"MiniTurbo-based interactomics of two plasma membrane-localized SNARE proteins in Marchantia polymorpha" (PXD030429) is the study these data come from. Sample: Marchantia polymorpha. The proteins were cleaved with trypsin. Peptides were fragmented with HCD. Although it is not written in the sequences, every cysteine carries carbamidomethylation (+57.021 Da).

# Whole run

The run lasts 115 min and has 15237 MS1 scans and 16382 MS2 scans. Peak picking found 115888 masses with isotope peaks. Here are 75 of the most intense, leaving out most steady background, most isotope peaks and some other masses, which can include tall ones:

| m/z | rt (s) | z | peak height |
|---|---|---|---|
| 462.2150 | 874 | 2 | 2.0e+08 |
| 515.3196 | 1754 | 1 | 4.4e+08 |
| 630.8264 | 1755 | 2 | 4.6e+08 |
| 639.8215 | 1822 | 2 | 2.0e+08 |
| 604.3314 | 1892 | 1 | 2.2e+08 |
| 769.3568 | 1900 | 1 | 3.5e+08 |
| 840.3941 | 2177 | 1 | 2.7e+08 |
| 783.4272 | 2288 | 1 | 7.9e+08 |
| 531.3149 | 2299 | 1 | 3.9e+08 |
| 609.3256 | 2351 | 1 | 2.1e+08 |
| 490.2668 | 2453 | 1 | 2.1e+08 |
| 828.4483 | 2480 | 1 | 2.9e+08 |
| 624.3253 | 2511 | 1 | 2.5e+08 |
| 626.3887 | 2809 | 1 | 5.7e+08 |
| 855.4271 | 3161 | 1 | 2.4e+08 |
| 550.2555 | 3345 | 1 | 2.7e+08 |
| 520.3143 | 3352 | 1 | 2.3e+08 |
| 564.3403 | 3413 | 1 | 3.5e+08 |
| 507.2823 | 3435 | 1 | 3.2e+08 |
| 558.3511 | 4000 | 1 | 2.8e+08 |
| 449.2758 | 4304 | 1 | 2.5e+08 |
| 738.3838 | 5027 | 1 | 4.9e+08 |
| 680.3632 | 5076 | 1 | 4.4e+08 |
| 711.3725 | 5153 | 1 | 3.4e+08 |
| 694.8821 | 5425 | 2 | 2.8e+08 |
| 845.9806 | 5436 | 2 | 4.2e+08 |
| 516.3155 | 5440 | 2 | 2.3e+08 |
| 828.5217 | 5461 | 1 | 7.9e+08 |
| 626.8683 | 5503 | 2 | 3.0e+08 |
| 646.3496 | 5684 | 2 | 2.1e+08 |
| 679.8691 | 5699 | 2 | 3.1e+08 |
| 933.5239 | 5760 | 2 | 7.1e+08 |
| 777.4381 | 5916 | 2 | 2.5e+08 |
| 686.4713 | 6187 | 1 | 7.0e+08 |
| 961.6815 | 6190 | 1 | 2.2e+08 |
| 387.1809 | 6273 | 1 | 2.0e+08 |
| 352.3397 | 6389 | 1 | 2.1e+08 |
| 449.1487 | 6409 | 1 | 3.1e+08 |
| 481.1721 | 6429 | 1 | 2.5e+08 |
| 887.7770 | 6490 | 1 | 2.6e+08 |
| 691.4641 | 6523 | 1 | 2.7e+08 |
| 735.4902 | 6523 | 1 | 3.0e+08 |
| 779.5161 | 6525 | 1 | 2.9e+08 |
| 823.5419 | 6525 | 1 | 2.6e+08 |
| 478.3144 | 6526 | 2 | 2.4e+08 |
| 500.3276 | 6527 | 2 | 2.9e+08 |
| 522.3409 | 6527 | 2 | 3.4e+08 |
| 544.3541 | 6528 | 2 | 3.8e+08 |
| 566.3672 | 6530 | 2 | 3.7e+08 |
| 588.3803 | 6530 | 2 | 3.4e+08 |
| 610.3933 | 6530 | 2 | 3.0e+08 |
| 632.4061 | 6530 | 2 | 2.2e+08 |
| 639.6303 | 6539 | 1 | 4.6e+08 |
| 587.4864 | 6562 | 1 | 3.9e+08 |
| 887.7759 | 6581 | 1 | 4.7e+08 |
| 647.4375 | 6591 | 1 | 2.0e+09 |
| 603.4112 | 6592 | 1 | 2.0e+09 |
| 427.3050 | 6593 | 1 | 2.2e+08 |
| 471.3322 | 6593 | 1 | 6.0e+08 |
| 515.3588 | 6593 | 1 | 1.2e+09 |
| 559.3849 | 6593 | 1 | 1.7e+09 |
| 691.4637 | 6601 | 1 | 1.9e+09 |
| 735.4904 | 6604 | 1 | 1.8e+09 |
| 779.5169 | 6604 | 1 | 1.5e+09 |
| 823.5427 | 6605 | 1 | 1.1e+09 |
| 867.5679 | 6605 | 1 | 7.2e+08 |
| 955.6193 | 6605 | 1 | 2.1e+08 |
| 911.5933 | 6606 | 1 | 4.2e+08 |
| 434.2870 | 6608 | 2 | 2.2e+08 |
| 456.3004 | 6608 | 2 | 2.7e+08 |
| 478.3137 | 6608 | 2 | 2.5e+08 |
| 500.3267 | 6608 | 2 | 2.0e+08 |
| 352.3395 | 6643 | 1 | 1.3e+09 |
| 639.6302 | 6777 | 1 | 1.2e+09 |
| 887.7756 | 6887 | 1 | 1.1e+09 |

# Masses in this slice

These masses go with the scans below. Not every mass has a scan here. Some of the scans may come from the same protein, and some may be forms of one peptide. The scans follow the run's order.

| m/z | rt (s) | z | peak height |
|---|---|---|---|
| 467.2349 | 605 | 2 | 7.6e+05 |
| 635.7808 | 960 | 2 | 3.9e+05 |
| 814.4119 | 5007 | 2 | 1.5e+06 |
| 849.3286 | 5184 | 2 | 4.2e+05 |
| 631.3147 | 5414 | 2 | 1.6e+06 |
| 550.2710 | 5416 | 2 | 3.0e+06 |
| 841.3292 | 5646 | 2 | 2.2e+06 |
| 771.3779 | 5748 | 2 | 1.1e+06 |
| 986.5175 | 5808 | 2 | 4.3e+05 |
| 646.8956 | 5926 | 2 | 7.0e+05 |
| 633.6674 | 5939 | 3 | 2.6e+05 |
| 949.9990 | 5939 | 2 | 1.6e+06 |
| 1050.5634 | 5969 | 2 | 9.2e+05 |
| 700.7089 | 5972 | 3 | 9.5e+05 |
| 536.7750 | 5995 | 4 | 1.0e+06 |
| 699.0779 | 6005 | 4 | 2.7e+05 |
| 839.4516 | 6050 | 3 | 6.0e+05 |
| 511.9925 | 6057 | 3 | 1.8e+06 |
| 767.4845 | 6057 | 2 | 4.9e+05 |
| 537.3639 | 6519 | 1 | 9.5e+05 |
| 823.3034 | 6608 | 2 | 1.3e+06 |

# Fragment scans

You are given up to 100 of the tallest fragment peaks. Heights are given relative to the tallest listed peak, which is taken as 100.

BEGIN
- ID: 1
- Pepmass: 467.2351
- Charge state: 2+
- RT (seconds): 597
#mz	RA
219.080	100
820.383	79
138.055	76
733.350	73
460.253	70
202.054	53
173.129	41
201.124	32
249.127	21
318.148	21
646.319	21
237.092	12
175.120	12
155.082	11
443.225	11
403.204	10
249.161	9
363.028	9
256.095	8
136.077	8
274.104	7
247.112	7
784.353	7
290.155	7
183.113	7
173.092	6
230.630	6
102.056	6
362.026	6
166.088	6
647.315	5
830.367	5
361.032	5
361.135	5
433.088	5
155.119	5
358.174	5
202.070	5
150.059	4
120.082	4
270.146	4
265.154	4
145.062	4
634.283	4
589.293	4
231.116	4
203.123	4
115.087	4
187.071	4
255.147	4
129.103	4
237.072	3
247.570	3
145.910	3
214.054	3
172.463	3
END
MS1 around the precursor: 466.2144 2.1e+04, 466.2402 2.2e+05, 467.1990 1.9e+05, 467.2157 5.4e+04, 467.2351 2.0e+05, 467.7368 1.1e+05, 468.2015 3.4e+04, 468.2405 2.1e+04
Labelled peaks:
175.120 y1
460.253 y4
230.630 y4^2+
589.293 y5
646.319 y6
733.350 y7
820.383 y8
201.124 b2
443.225 y4-NH3
358.174 y7-H2O^2+
183.113 b2-H2O
270.146 b3-H2O
173.129 a2
145.062 internal SG
187.071 internal GE
256.095 internal SGE-H2O
274.104 internal SGE
361.135 internal SSGE
102.056 Imm-E
Likeliest peptide: ISSGEPSTR (confidence 99%)
Protein: Cullin-associated NEDD8-dissociated protein 1 (Mp_1g02440, A0AAF6AKQ6)

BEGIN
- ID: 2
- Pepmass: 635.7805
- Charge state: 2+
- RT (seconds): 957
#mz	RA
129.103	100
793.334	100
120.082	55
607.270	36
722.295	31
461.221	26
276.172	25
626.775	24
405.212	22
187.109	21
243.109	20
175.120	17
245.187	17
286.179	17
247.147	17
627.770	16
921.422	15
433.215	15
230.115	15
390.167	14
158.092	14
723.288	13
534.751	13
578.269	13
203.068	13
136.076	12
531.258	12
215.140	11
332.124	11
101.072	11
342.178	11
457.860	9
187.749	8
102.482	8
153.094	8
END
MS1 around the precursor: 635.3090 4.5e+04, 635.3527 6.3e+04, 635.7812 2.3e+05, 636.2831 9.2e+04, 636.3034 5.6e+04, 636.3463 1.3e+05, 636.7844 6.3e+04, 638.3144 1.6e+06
Labelled peaks:
175.120 y1
405.212 y3
607.270 y5
722.295 y6
793.334 y7
921.422 y8
461.221 y8^2+
534.751 y9^2+
578.269 y10^2+
203.068 b2
158.092 y1-NH3
332.124 b3-H2O
531.258 b5-H2O
626.775 parent-H2O^2+
276.172 internal FK
120.082 Imm-F
Likeliest peptide: DSFKADSDTER (confidence 99%)
Protein: Cullin-associated NEDD8-dissociated protein 1 (Mp_1g02440, A0AAF6AKQ6)

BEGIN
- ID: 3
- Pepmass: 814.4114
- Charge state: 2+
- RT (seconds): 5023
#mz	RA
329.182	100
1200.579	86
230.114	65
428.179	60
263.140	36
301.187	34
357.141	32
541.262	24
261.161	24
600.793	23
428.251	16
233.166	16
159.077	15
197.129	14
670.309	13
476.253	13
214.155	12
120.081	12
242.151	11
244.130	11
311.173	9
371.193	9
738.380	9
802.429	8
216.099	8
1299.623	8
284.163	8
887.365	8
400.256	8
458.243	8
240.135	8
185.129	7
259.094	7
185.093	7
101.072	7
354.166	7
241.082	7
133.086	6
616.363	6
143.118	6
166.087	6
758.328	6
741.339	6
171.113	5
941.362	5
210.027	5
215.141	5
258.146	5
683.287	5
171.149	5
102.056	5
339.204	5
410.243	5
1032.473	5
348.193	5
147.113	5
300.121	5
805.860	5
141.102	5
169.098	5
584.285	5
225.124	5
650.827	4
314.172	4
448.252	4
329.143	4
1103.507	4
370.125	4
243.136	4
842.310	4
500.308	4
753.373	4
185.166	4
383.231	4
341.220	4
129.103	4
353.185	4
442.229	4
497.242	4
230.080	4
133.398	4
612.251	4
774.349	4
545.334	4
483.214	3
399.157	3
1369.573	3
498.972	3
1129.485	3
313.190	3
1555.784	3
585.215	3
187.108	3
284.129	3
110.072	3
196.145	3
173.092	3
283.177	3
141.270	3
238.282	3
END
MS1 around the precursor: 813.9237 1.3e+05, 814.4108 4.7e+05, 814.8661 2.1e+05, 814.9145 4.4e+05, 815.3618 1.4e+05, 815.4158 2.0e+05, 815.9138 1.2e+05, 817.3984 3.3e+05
Labelled peaks:
147.113 y1
545.334 y5
616.363 y6
802.429 y8
1032.473 y10
1103.507 y11
1200.579 y12
600.793 y12^2+
1299.623 y13
159.077 b2
230.114 b3
329.182 b4
428.251 b5
129.103 y1-H2O
311.173 b4-H2O
410.243 b5-H2O
301.187 a4
400.256 a5
242.151 internal AAV
341.220 internal AAVV
585.215 internal PADDGE
102.056 Imm-E
Likeliest peptide: SAAVVPADDGEAGEVLK (confidence 99%)
Protein: Uncharacterized protein (AXG93_1617s1170, A0A176W8E3)

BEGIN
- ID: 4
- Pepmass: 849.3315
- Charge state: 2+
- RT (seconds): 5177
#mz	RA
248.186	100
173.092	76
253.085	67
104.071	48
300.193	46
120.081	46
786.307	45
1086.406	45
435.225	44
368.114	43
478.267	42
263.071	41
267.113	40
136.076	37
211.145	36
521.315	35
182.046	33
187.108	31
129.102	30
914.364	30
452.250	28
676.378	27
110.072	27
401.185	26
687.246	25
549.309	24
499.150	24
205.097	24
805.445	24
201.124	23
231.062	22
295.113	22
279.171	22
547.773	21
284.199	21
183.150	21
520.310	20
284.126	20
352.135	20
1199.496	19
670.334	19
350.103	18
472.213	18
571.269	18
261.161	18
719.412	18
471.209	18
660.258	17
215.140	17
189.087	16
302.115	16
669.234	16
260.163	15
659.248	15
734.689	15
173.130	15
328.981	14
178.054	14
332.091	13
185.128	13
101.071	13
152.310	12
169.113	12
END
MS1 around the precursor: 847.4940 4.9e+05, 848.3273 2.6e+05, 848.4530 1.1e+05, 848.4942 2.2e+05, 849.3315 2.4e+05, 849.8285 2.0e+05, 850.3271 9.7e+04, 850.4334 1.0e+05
Labelled peaks:
253.085 y2
368.114 y3
499.150 y4
267.113 b2
687.246 b6
786.307 b7
914.364 b9
1086.406 b11
1199.496 b12
189.087 y2-CH4SO
350.103 y3-H2O
669.234 b6-H2O
659.248 a6
110.072 Imm-H
Likeliest peptide: HESDSMVGAGDIMDM[+15.9949]S (confidence 90%)
Protein: Cullin-associated NEDD8-dissociated protein 1 (Mp_1g02440, A0AAF6AKQ6)

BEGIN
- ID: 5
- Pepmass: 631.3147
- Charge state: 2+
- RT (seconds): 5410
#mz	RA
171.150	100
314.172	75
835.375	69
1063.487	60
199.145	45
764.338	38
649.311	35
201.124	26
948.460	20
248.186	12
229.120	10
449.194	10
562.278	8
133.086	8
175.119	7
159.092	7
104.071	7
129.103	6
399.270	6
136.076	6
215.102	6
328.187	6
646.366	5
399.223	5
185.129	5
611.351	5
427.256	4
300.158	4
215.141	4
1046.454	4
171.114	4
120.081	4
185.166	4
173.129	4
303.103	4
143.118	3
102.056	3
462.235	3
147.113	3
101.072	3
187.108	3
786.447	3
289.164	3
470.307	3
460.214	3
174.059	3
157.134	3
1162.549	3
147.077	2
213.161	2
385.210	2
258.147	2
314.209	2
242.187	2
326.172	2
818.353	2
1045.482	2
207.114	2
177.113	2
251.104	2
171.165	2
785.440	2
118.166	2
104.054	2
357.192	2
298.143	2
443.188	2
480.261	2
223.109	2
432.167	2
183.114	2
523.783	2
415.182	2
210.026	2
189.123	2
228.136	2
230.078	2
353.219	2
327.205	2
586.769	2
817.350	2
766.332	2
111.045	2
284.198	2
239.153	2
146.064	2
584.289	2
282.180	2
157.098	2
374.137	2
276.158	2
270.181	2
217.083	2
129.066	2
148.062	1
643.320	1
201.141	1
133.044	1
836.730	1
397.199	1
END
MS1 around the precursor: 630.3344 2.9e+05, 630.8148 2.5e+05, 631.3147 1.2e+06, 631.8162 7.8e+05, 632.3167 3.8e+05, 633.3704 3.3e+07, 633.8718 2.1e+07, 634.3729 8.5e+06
Labelled peaks:
175.119 y1
289.164 y2
449.194 y3
562.278 y4
649.311 y5
764.338 y6
835.375 y7
948.460 y8
1063.487 y9
1162.549 y10
199.145 b2
314.172 b3
427.256 b4
432.167 y3-NH3
818.353 y7-NH3
1045.482 y9-H2O
1046.454 y9-NH3
171.150 a2
157.134 internal IA-CO
173.129 internal SL-CO
183.114 internal SL-H2O
185.129 internal IA
187.108 internal VD-CO
201.124 internal SL
215.102 internal VD
229.120 internal DI
300.158 internal DIA
328.187 internal VDI
399.223 internal VDIA
415.182 internal DIAD
133.044 Imm-C(cam)
Likeliest peptide: VVDIADSLCNR (confidence 99%)
Protein: Cullin-associated NEDD8-dissociated protein 1 (Mp_1g02440, A0AAF6AKQ6)

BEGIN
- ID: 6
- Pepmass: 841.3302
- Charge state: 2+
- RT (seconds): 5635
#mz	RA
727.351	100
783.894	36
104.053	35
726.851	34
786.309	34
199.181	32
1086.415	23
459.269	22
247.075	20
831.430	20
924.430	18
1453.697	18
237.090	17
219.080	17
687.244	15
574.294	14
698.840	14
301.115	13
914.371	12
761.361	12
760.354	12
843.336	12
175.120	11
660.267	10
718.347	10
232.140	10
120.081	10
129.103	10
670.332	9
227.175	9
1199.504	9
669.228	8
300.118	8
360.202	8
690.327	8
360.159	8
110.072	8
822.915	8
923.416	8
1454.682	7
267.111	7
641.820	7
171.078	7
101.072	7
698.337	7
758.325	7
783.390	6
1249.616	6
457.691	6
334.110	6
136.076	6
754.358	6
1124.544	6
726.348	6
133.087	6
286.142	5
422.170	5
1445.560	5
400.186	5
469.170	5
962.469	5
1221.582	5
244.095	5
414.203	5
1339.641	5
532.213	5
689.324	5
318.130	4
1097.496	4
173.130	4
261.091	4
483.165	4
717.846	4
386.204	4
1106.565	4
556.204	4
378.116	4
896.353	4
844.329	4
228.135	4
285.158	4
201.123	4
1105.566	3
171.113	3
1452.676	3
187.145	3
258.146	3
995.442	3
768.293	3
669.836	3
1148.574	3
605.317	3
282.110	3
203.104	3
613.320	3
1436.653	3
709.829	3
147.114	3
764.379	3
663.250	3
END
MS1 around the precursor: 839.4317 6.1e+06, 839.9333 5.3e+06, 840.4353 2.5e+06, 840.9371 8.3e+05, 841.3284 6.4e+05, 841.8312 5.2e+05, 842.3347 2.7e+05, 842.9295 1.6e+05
Relative to scan 4, the neutral mass is about 16.00 Da lighter. The peaks in common include that scan's b2, b6, b7, b9, b11 and b12.
Labelled peaks:
237.090 y2
483.165 y4
768.293 y7
896.353 y9
267.111 b2
469.170 b4
556.204 b5
687.244 b6
786.309 b7
843.336 b8
422.170 b8^2+
914.371 b9
457.691 b9^2+
1086.415 b11
1199.504 b12
1445.560 b14
219.080 y2-H2O
334.110 y3-H2O
669.228 b6-H2O
228.135 internal VGA
244.095 internal AGD
285.158 internal VGAG
286.142 internal GDI
301.115 internal GAGD
360.159 internal DIM
378.116 internal MDM
104.053 Imm-M
110.072 Imm-H
Likeliest peptide: HESDSMVGAGDIMDMS (confidence 99%)
Protein: Cullin-associated NEDD8-dissociated protein 1 (Mp_1g02440, A0AAF6AKQ6)

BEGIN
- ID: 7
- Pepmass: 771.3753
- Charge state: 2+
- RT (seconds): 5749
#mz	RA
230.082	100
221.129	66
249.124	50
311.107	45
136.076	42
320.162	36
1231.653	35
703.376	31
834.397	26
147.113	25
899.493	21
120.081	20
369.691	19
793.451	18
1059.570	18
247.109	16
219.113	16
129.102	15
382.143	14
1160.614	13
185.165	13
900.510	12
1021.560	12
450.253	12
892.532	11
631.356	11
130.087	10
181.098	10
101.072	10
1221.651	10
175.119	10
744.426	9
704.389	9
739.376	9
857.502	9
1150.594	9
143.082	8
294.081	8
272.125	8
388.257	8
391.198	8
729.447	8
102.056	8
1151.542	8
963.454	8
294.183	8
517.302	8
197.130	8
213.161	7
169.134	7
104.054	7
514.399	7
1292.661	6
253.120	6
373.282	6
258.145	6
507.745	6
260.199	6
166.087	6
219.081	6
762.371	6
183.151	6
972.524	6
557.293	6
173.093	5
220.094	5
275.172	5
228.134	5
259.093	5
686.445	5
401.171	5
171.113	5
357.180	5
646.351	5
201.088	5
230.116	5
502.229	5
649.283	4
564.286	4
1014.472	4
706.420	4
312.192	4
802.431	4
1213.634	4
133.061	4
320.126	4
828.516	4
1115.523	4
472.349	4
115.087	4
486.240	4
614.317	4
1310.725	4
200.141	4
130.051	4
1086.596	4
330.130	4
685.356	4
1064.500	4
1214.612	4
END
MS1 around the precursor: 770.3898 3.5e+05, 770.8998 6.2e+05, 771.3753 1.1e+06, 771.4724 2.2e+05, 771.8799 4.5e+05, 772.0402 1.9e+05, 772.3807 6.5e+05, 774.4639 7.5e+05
Labelled peaks:
147.113 y1
275.172 y2
388.257 y3
517.302 y4
744.426 y6
857.502 y7
1059.570 y9
1160.614 y10
1231.653 y11
311.107 b2
382.143 b3
129.102 y1-H2O
130.087 y1-NH3
258.145 y2-NH3
614.317 y5-NH3
1213.634 y11-H2O
247.109 b2-CH4SO
762.371 parent-H2O^2+
320.126 internal M[+15.9949]AT
357.180 internal LNE
101.072 Imm-Q
102.056 Imm-E
104.054 Imm-M
136.076 Imm-Y
Likeliest peptide: YM[+15.9949]ATSDLLNELQK (confidence 90%)
Protein: Cullin-associated NEDD8-dissociated protein 1 (Mp_1g02440, A0AAF6AKQ6)

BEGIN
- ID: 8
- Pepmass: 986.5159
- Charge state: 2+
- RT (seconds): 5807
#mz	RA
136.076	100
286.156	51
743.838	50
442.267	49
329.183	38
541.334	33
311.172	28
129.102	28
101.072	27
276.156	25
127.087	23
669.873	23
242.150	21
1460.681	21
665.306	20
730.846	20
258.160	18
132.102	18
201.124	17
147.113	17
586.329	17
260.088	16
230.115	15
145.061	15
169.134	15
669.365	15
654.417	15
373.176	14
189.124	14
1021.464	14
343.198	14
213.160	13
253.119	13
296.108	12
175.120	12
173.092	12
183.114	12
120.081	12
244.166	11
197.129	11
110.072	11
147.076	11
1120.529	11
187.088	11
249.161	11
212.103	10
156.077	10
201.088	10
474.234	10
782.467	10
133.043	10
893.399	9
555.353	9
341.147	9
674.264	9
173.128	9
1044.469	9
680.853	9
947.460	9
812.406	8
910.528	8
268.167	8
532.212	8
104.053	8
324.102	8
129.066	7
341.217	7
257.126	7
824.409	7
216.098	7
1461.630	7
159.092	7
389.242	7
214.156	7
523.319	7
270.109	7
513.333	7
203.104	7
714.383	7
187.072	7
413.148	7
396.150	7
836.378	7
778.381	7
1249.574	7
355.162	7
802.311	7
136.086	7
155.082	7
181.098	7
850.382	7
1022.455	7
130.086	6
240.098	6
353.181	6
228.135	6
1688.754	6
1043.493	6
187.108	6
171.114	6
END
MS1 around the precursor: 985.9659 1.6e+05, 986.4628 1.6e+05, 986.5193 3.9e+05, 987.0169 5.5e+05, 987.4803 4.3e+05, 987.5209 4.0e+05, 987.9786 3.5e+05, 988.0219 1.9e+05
Labelled peaks:
132.102 y1
189.124 y2
276.156 y3
389.242 y4
201.124 b2
329.183 b3
442.267 b4
541.334 b5
654.417 b6
910.528 b8
171.114 y2-H2O
183.114 b2-H2O
311.172 b3-H2O
523.319 b5-H2O
173.128 a2
216.098 internal ASG
260.088 internal SGD
341.217 internal QIV
343.198 internal TQI
101.072 Imm-Q
Likeliest peptide: VTQIVLQQLDDASGDISGL (confidence 99%)
Protein: Cullin-associated NEDD8-dissociated protein 1 (Mp_1g02440, A0AAF6AKQ6)

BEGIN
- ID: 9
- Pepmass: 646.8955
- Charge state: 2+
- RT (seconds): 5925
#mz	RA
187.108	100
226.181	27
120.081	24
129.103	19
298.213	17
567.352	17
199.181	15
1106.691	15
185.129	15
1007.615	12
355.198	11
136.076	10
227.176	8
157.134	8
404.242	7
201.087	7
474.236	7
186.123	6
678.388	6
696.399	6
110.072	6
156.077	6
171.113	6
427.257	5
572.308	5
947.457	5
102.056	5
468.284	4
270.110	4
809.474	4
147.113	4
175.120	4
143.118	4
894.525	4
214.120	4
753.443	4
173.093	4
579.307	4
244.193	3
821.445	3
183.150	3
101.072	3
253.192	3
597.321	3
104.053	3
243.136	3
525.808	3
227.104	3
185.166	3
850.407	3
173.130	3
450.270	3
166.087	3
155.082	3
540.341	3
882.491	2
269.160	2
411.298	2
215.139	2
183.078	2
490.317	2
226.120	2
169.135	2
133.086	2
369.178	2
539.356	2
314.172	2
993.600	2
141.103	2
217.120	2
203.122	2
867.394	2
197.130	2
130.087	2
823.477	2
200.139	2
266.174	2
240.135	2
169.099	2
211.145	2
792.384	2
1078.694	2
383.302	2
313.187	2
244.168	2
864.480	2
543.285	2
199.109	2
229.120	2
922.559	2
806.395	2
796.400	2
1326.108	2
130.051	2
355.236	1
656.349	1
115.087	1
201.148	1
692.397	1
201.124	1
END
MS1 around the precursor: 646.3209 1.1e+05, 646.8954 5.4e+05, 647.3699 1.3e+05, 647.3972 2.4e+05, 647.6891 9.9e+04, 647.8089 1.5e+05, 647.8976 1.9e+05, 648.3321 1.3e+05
Labelled peaks:
187.108 y2
882.491 y8
185.129 b2
298.213 b3
411.298 b4
540.341 b5
894.525 b8
1007.615 b9
1106.691 b10
169.099 y2-H2O
864.480 y8-H2O
157.134 a2
383.302 a4
1078.694 a10
355.198 internal PEK
427.257 internal ALIE
468.284 internal PEKL
567.352 internal PEKLV
102.056 Imm-E
Likeliest peptide: LALIEPEKLVPA (confidence 99%)
Protein: Cullin-associated NEDD8-dissociated protein 1 (Mp_1g02440, A0AAF6AKQ6)

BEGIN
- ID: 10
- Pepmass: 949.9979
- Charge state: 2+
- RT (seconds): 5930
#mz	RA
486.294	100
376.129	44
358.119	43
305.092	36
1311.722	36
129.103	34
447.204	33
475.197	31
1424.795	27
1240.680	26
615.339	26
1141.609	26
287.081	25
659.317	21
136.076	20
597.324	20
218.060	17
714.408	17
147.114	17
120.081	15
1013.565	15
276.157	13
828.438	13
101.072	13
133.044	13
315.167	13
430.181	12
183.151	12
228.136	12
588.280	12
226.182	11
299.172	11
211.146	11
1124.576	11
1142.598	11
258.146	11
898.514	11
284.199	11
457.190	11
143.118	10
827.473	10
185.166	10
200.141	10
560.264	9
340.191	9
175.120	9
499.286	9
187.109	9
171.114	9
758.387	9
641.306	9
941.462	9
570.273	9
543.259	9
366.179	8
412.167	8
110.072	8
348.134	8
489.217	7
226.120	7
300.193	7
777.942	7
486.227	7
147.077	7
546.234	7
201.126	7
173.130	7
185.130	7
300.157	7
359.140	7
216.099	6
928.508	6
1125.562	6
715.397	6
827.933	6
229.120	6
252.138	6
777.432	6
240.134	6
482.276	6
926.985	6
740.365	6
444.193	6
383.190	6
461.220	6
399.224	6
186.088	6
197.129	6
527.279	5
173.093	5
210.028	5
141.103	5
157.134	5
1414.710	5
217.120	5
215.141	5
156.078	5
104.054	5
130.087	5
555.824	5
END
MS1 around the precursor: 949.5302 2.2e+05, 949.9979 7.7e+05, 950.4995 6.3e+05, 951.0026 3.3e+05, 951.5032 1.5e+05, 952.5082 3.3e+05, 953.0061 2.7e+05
Labelled peaks:
147.114 y1
276.157 y2
486.294 y4
615.339 y5
714.408 y6
827.473 y7
898.514 y8
1013.565 y9
1141.609 y10
1240.680 y11
1311.722 y12
1424.795 y13
218.060 b2
305.092 b3
376.129 b4
475.197 b5
588.280 b6
659.317 b7
758.387 b8
129.103 y1-H2O
130.087 y1-NH3
258.146 y2-H2O
597.324 y5-H2O
1124.576 y10-NH3
287.081 b3-H2O
358.119 b4-H2O
457.190 b5-H2O
570.273 b6-H2O
641.306 b7-H2O
740.365 b8-H2O
133.044 a1
348.134 a4
447.204 a5
143.118 internal AV-CO
157.134 internal LA-CO
171.114 internal AV
183.151 internal PL-CO
185.130 internal LA
200.141 internal VQ-CO
201.126 internal VE-CO
211.146 internal PL
216.099 internal GSA
228.136 internal VQ
229.120 internal VE
284.199 internal AVL
299.172 internal AVQ
300.157 internal DAL
315.167 internal GSAV
399.224 internal DALV
101.072 Imm-Q
Likeliest peptide: CGSAVLAVQDALVEPLEK (confidence 99%)
Protein: Cullin-associated NEDD8-dissociated protein 1 (Mp_1g02440, A0AAF6AKQ6)

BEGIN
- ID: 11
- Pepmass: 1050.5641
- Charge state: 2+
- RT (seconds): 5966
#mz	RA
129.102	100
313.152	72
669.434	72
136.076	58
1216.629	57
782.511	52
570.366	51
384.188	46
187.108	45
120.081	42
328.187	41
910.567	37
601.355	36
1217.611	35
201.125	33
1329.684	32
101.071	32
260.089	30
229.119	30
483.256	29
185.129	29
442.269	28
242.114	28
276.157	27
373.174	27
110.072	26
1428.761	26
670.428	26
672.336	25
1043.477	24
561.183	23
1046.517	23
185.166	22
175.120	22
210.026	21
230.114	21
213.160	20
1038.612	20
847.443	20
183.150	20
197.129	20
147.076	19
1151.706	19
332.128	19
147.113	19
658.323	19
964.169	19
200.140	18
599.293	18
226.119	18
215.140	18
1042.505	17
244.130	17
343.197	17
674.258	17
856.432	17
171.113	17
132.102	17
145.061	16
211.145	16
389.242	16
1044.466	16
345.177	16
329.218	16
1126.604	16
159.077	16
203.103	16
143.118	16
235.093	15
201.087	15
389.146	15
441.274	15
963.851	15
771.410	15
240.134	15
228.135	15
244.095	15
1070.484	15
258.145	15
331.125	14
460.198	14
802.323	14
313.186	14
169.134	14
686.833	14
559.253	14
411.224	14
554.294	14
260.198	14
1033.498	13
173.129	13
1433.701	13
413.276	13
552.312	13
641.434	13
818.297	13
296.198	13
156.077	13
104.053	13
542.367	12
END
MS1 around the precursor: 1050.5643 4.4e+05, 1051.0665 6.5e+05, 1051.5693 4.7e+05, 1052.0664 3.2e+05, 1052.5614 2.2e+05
Compared with scan 8, the neutral mass is about 128.10 Da heavier. Recurring here: scan 8's y1, y3 and y4. Moved by the same mass: that scan's b2 to 329.218 (b3 here), b4 to 570.366 (b5 here), b5 to 669.434 (b6 here), b6 to 782.511 (b7 here), b8 to 1038.612 (b9 here).
Labelled peaks:
132.102 y1
276.157 y3
389.242 y4
329.218 b3
570.366 b5
669.434 b6
782.511 b7
910.567 b8
1038.612 b9
1151.706 b10
856.432 b16^2+
171.113 y2-H2O
258.145 y3-H2O
1044.466 y11-H2O
211.145 b2-NH3
847.443 b16-H2O^2+
542.367 a5
641.434 a6
101.071 Imm-Q
Likeliest peptide: KVTQIVLQQLDDASGDISGL (confidence 99%)
Protein: Cullin-associated NEDD8-dissociated protein 1 (Mp_1g02440, A0AAF6AKQ6)

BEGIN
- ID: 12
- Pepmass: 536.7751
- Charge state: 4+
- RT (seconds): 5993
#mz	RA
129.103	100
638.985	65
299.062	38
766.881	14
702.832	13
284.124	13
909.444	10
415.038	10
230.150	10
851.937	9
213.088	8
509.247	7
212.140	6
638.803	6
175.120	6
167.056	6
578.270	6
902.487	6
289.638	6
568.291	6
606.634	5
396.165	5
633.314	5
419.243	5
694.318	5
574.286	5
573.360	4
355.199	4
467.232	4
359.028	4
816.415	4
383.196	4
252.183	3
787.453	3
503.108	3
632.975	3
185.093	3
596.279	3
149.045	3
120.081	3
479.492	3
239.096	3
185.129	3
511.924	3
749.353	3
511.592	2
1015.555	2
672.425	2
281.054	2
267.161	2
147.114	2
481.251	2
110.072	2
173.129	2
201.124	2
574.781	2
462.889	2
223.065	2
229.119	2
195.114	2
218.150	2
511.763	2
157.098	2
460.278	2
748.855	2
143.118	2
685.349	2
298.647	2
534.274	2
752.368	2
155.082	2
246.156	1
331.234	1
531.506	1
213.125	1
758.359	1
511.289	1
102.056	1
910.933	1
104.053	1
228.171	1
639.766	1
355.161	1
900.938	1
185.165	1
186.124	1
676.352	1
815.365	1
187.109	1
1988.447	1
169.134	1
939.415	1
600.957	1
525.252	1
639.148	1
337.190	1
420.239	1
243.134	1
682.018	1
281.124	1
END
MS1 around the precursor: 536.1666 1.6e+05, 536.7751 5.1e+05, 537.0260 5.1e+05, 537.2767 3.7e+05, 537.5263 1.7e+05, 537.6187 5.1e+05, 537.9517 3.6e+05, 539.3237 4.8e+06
Labelled peaks:
175.120 y1
419.243 y3
534.274 y4
467.232 y7^2+
574.286 y9^2+
383.196 y9^3+
638.803 y10^2+
702.832 y11^2+
766.881 y12^2+
511.592 y12^3+
816.415 y13^2+
851.937 y14^2+
568.291 y14^3+
909.444 y15^2+
606.634 y15^3+
638.985 y16^3+
479.492 y16^4+
230.150 b2
694.318 y11-NH3^2+
758.359 y12-NH3^2+
900.938 y15-NH3^2+
212.140 b2-H2O
213.125 b2-NH3
284.124 internal PDA
511.289 internal PDAVK
102.056 Imm-E
104.053 Imm-M
511.924 y12^3+ M+1
Likeliest peptide: TKPDAVKQEVDRNEDMIR (confidence 99%)
Protein: Cullin-associated NEDD8-dissociated protein 1 (Mp_1g02440, A0AAF6AKQ6)

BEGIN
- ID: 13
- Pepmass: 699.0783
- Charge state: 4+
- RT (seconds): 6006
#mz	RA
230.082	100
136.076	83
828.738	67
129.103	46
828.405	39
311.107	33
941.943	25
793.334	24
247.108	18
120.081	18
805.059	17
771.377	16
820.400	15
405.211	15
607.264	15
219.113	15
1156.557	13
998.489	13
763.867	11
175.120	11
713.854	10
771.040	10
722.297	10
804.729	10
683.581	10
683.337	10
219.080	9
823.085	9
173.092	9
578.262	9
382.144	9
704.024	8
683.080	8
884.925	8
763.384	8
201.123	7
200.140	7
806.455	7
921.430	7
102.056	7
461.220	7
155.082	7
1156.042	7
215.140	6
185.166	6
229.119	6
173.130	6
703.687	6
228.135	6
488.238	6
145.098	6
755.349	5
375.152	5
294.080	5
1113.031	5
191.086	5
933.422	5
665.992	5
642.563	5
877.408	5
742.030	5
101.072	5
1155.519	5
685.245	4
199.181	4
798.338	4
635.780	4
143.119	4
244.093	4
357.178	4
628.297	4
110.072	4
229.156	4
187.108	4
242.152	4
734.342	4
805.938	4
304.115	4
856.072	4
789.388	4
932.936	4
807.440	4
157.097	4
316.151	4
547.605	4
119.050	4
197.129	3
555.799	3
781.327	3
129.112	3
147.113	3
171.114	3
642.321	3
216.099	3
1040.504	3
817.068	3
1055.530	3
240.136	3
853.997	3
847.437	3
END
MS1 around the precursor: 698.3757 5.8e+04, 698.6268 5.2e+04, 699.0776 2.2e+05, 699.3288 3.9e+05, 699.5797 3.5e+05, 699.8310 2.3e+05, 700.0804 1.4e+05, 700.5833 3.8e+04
Compared with scan 2, this peptide measures about 1522.74 Da heavier. Recurring here: scan 2's y1, y3, y5, y6, y7, y8, y8^2+ and y10^2+.
Labelled peaks:
175.120 y1
405.211 y3
607.264 y5
722.297 y6
793.334 y7
921.430 y8
461.220 y8^2+
1155.519 y10
578.262 y10^2+
635.780 y11^2+
763.867 y13^2+
820.400 y14^2+
884.925 y15^2+
941.943 y16^2+
628.297 y16^3+
998.489 y17^2+
665.992 y17^3+
703.687 y18^3+
742.030 y19^3+
1156.042 y20^2+
771.040 y20^3+
804.729 y21^3+
828.405 y22^3+
877.408 y23^3+
311.107 b2
382.144 b3
685.245 b6
798.338 b7
755.349 y13-NH3^2+
932.936 y16-H2O^2+
933.422 y16-NH3^2+
247.108 b2-CH4SO
734.342 b7-CH4SO
683.080 parent-CH4SO^4+
145.098 internal AT-CO
155.082 internal AT-H2O
173.092 internal AT
191.086 internal M[+15.9949]A-CO
200.140 internal KA
201.123 internal DL-CO
216.099 internal NE-CO
219.080 internal M[+15.9949]A
228.135 internal LN
229.119 internal DL
242.152 internal LQ
244.093 internal NE
304.115 internal TSD
316.151 internal SDL
357.178 internal LNE
375.152 internal ATSD
101.072 Imm-Q
102.056 Imm-E
120.081 Imm-F
129.112 Imm-R
136.076 Imm-Y
683.337 parent-CH4SO^4+ M+1
704.024 y18^3+ M+1
771.377 y20^3+ M+1
805.059 y21^3+ M+1
828.738 y22^3+ M+1
Likeliest peptide: YM[+15.9949]ATSDLLNELQKDSFKADSDTER (confidence 99%)
Protein: Cullin-associated NEDD8-dissociated protein 1 (Mp_1g02440, A0AAF6AKQ6)

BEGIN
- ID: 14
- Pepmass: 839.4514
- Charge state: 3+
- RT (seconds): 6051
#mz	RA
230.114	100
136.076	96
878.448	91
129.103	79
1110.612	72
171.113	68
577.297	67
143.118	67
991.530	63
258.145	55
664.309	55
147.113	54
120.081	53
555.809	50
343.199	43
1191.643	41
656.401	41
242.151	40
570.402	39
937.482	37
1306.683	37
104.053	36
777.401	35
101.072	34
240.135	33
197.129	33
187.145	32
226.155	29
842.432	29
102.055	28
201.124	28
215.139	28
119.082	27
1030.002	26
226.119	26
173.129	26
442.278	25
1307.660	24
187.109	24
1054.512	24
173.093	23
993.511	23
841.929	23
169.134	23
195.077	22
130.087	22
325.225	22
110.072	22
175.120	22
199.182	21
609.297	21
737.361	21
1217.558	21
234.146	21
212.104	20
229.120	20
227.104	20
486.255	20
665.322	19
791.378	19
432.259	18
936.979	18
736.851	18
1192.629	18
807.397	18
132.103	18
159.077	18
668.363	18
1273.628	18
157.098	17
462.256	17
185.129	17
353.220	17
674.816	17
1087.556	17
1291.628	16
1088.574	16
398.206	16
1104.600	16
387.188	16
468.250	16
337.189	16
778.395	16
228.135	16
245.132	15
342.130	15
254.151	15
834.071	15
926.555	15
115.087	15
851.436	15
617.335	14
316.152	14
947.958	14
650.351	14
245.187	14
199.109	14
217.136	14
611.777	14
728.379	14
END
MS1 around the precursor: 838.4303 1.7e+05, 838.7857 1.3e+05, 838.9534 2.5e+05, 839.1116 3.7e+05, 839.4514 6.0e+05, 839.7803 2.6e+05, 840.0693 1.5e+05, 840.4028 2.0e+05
Labelled peaks:
147.113 y1
173.129 y3^2+
570.402 y5
926.555 y8
1054.512 b12
1217.558 b13
609.297 b13^2+
674.816 b14^2+
129.103 y1-H2O
130.087 y1-NH3
101.072 Imm-Q
102.055 Imm-E
104.053 Imm-M
136.076 Imm-Y
Likeliest peptide: GSGDPTKGGSPLYMLQQEVPKVVK at M+1 (confidence 30%)
Protein: Cullin-associated NEDD8-dissociated protein 1 (Mp_1g02440, A0AAF6AKQ6), if the peptide is right

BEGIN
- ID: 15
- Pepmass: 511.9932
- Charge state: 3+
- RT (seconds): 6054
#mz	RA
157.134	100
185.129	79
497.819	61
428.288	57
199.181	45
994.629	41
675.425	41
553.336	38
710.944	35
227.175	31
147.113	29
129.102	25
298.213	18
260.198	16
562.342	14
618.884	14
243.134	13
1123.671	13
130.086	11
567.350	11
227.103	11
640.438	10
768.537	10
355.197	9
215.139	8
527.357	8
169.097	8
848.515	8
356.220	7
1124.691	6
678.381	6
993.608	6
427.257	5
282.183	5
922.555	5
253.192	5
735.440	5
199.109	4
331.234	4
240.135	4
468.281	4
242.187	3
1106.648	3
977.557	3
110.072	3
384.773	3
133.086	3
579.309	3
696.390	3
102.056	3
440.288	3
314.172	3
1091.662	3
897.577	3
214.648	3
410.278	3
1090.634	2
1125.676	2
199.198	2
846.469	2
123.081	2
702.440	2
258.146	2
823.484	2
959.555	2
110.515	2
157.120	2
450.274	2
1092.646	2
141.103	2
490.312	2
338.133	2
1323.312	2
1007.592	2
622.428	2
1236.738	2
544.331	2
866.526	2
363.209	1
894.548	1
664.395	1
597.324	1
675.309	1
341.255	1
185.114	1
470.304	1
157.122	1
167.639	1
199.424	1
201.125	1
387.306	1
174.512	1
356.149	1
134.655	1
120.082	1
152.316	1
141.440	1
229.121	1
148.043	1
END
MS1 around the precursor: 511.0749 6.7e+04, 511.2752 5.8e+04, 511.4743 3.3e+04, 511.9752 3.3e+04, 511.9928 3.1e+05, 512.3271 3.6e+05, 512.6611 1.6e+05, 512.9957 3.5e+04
Relative to scan 9, the neutral mass is about 241.18 Da heavier. Shared peaks include that scan's b2 and b3. Moved by the same mass: scan 9's y2 to 428.288 (y4 here), y8 to 1123.671 (y10 here).
Labelled peaks:
147.113 y1
260.198 y2
331.234 y3
428.288 y4
214.648 y4^2+
527.357 y5
640.438 y6
768.537 y7
384.773 y7^2+
897.577 y8
994.629 y9
497.819 y9^2+
1123.671 y10
562.342 y10^2+
618.884 y11^2+
675.425 y12^2+
710.944 y13^2+
185.129 b2
298.213 b3
129.102 y1-H2O
130.086 y1-NH3
242.187 y2-H2O
410.278 y4-H2O
440.288 y8-H2O^2+
1106.648 y10-NH3
553.336 y10-H2O^2+
157.134 a2
141.103 internal PA-CO
169.097 internal PA
199.109 internal EP-CO
199.181 internal LI-CO
215.139 internal IE-CO
227.103 internal EP
227.175 internal LI
240.135 internal EK-H2O
243.134 internal IE
258.146 internal EK
282.183 internal PAL
338.133 internal EPE-H2O
341.255 internal KLV
355.197 internal PEK
356.149 internal EPE
356.220 internal LIE
427.257 internal ALIE
468.281 internal PEKL
567.350 internal PEKLV
102.056 Imm-E
Likeliest peptide: LALIEPEKLVPALK (confidence 99%)
Protein: Cullin-associated NEDD8-dissociated protein 1 (Mp_1g02440, A0AAF6AKQ6)

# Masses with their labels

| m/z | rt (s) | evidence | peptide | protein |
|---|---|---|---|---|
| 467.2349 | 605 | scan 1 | ISSGEPSTR | Cullin-associated NEDD8-dissociated protein 1 (A0AAF6AKQ6) |
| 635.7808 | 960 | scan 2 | DSFKADSDTER | Cullin-associated NEDD8-dissociated protein 1 (A0AAF6AKQ6) |
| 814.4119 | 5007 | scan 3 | SAAVVPADDGEAGEVLK | Uncharacterized protein (A0A176W8E3) |
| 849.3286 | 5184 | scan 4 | HESDSMVGAGDIMDM[+15.9949]S | Cullin-associated NEDD8-dissociated protein 1 (A0AAF6AKQ6) |
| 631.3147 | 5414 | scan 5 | VVDIADSLCNR | Cullin-associated NEDD8-dissociated protein 1 (A0AAF6AKQ6) |
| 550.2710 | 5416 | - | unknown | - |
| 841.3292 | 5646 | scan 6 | HESDSMVGAGDIMDMS | Cullin-associated NEDD8-dissociated protein 1 (A0AAF6AKQ6) |
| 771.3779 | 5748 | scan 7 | YM[+15.9949]ATSDLLNELQK | Cullin-associated NEDD8-dissociated protein 1 (A0AAF6AKQ6) |
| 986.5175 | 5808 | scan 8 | VTQIVLQQLDDASGDISGL | Cullin-associated NEDD8-dissociated protein 1 (A0AAF6AKQ6) |
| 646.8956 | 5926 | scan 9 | LALIEPEKLVPA | Cullin-associated NEDD8-dissociated protein 1 (A0AAF6AKQ6) |
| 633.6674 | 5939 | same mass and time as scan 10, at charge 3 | CGSAVLAVQDALVEPLEK | Cullin-associated NEDD8-dissociated protein 1 (A0AAF6AKQ6) |
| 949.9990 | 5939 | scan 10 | CGSAVLAVQDALVEPLEK | Cullin-associated NEDD8-dissociated protein 1 (A0AAF6AKQ6) |
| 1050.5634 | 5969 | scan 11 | KVTQIVLQQLDDASGDISGL | Cullin-associated NEDD8-dissociated protein 1 (A0AAF6AKQ6) |
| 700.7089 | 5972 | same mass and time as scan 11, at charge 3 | KVTQIVLQQLDDASGDISGL | Cullin-associated NEDD8-dissociated protein 1 (A0AAF6AKQ6) |
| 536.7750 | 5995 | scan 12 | TKPDAVKQEVDRNEDMIR | Cullin-associated NEDD8-dissociated protein 1 (A0AAF6AKQ6) |
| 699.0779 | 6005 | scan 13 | YM[+15.9949]ATSDLLNELQKDSFKADSDTER | Cullin-associated NEDD8-dissociated protein 1 (A0AAF6AKQ6) |
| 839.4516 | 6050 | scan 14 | GSGDPTKGGSPLYMLQQEVPKVVK at M+1 (only a guess) | Cullin-associated NEDD8-dissociated protein 1 (A0AAF6AKQ6), if the peptide is right |
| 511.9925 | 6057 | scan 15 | LALIEPEKLVPALK | Cullin-associated NEDD8-dissociated protein 1 (A0AAF6AKQ6) |
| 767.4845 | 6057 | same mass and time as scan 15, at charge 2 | LALIEPEKLVPALK | Cullin-associated NEDD8-dissociated protein 1 (A0AAF6AKQ6) |
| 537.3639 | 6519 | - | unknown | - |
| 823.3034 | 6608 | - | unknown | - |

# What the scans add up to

- Scans 1, 2, 4, 5, 6, 7, 8, 9, 10, 11, 12, 13 and 15: 12 peptides of Cullin-associated NEDD8-dissociated protein 1 (Mp_1g02440, A0AAF6AKQ6). These scans cover residues 22-65, 82-92, 963-976, 1140-1157, 1163-1180, 1192-1200 and 1223-1238 of its 1238 residues. Scan 14 may belong here too.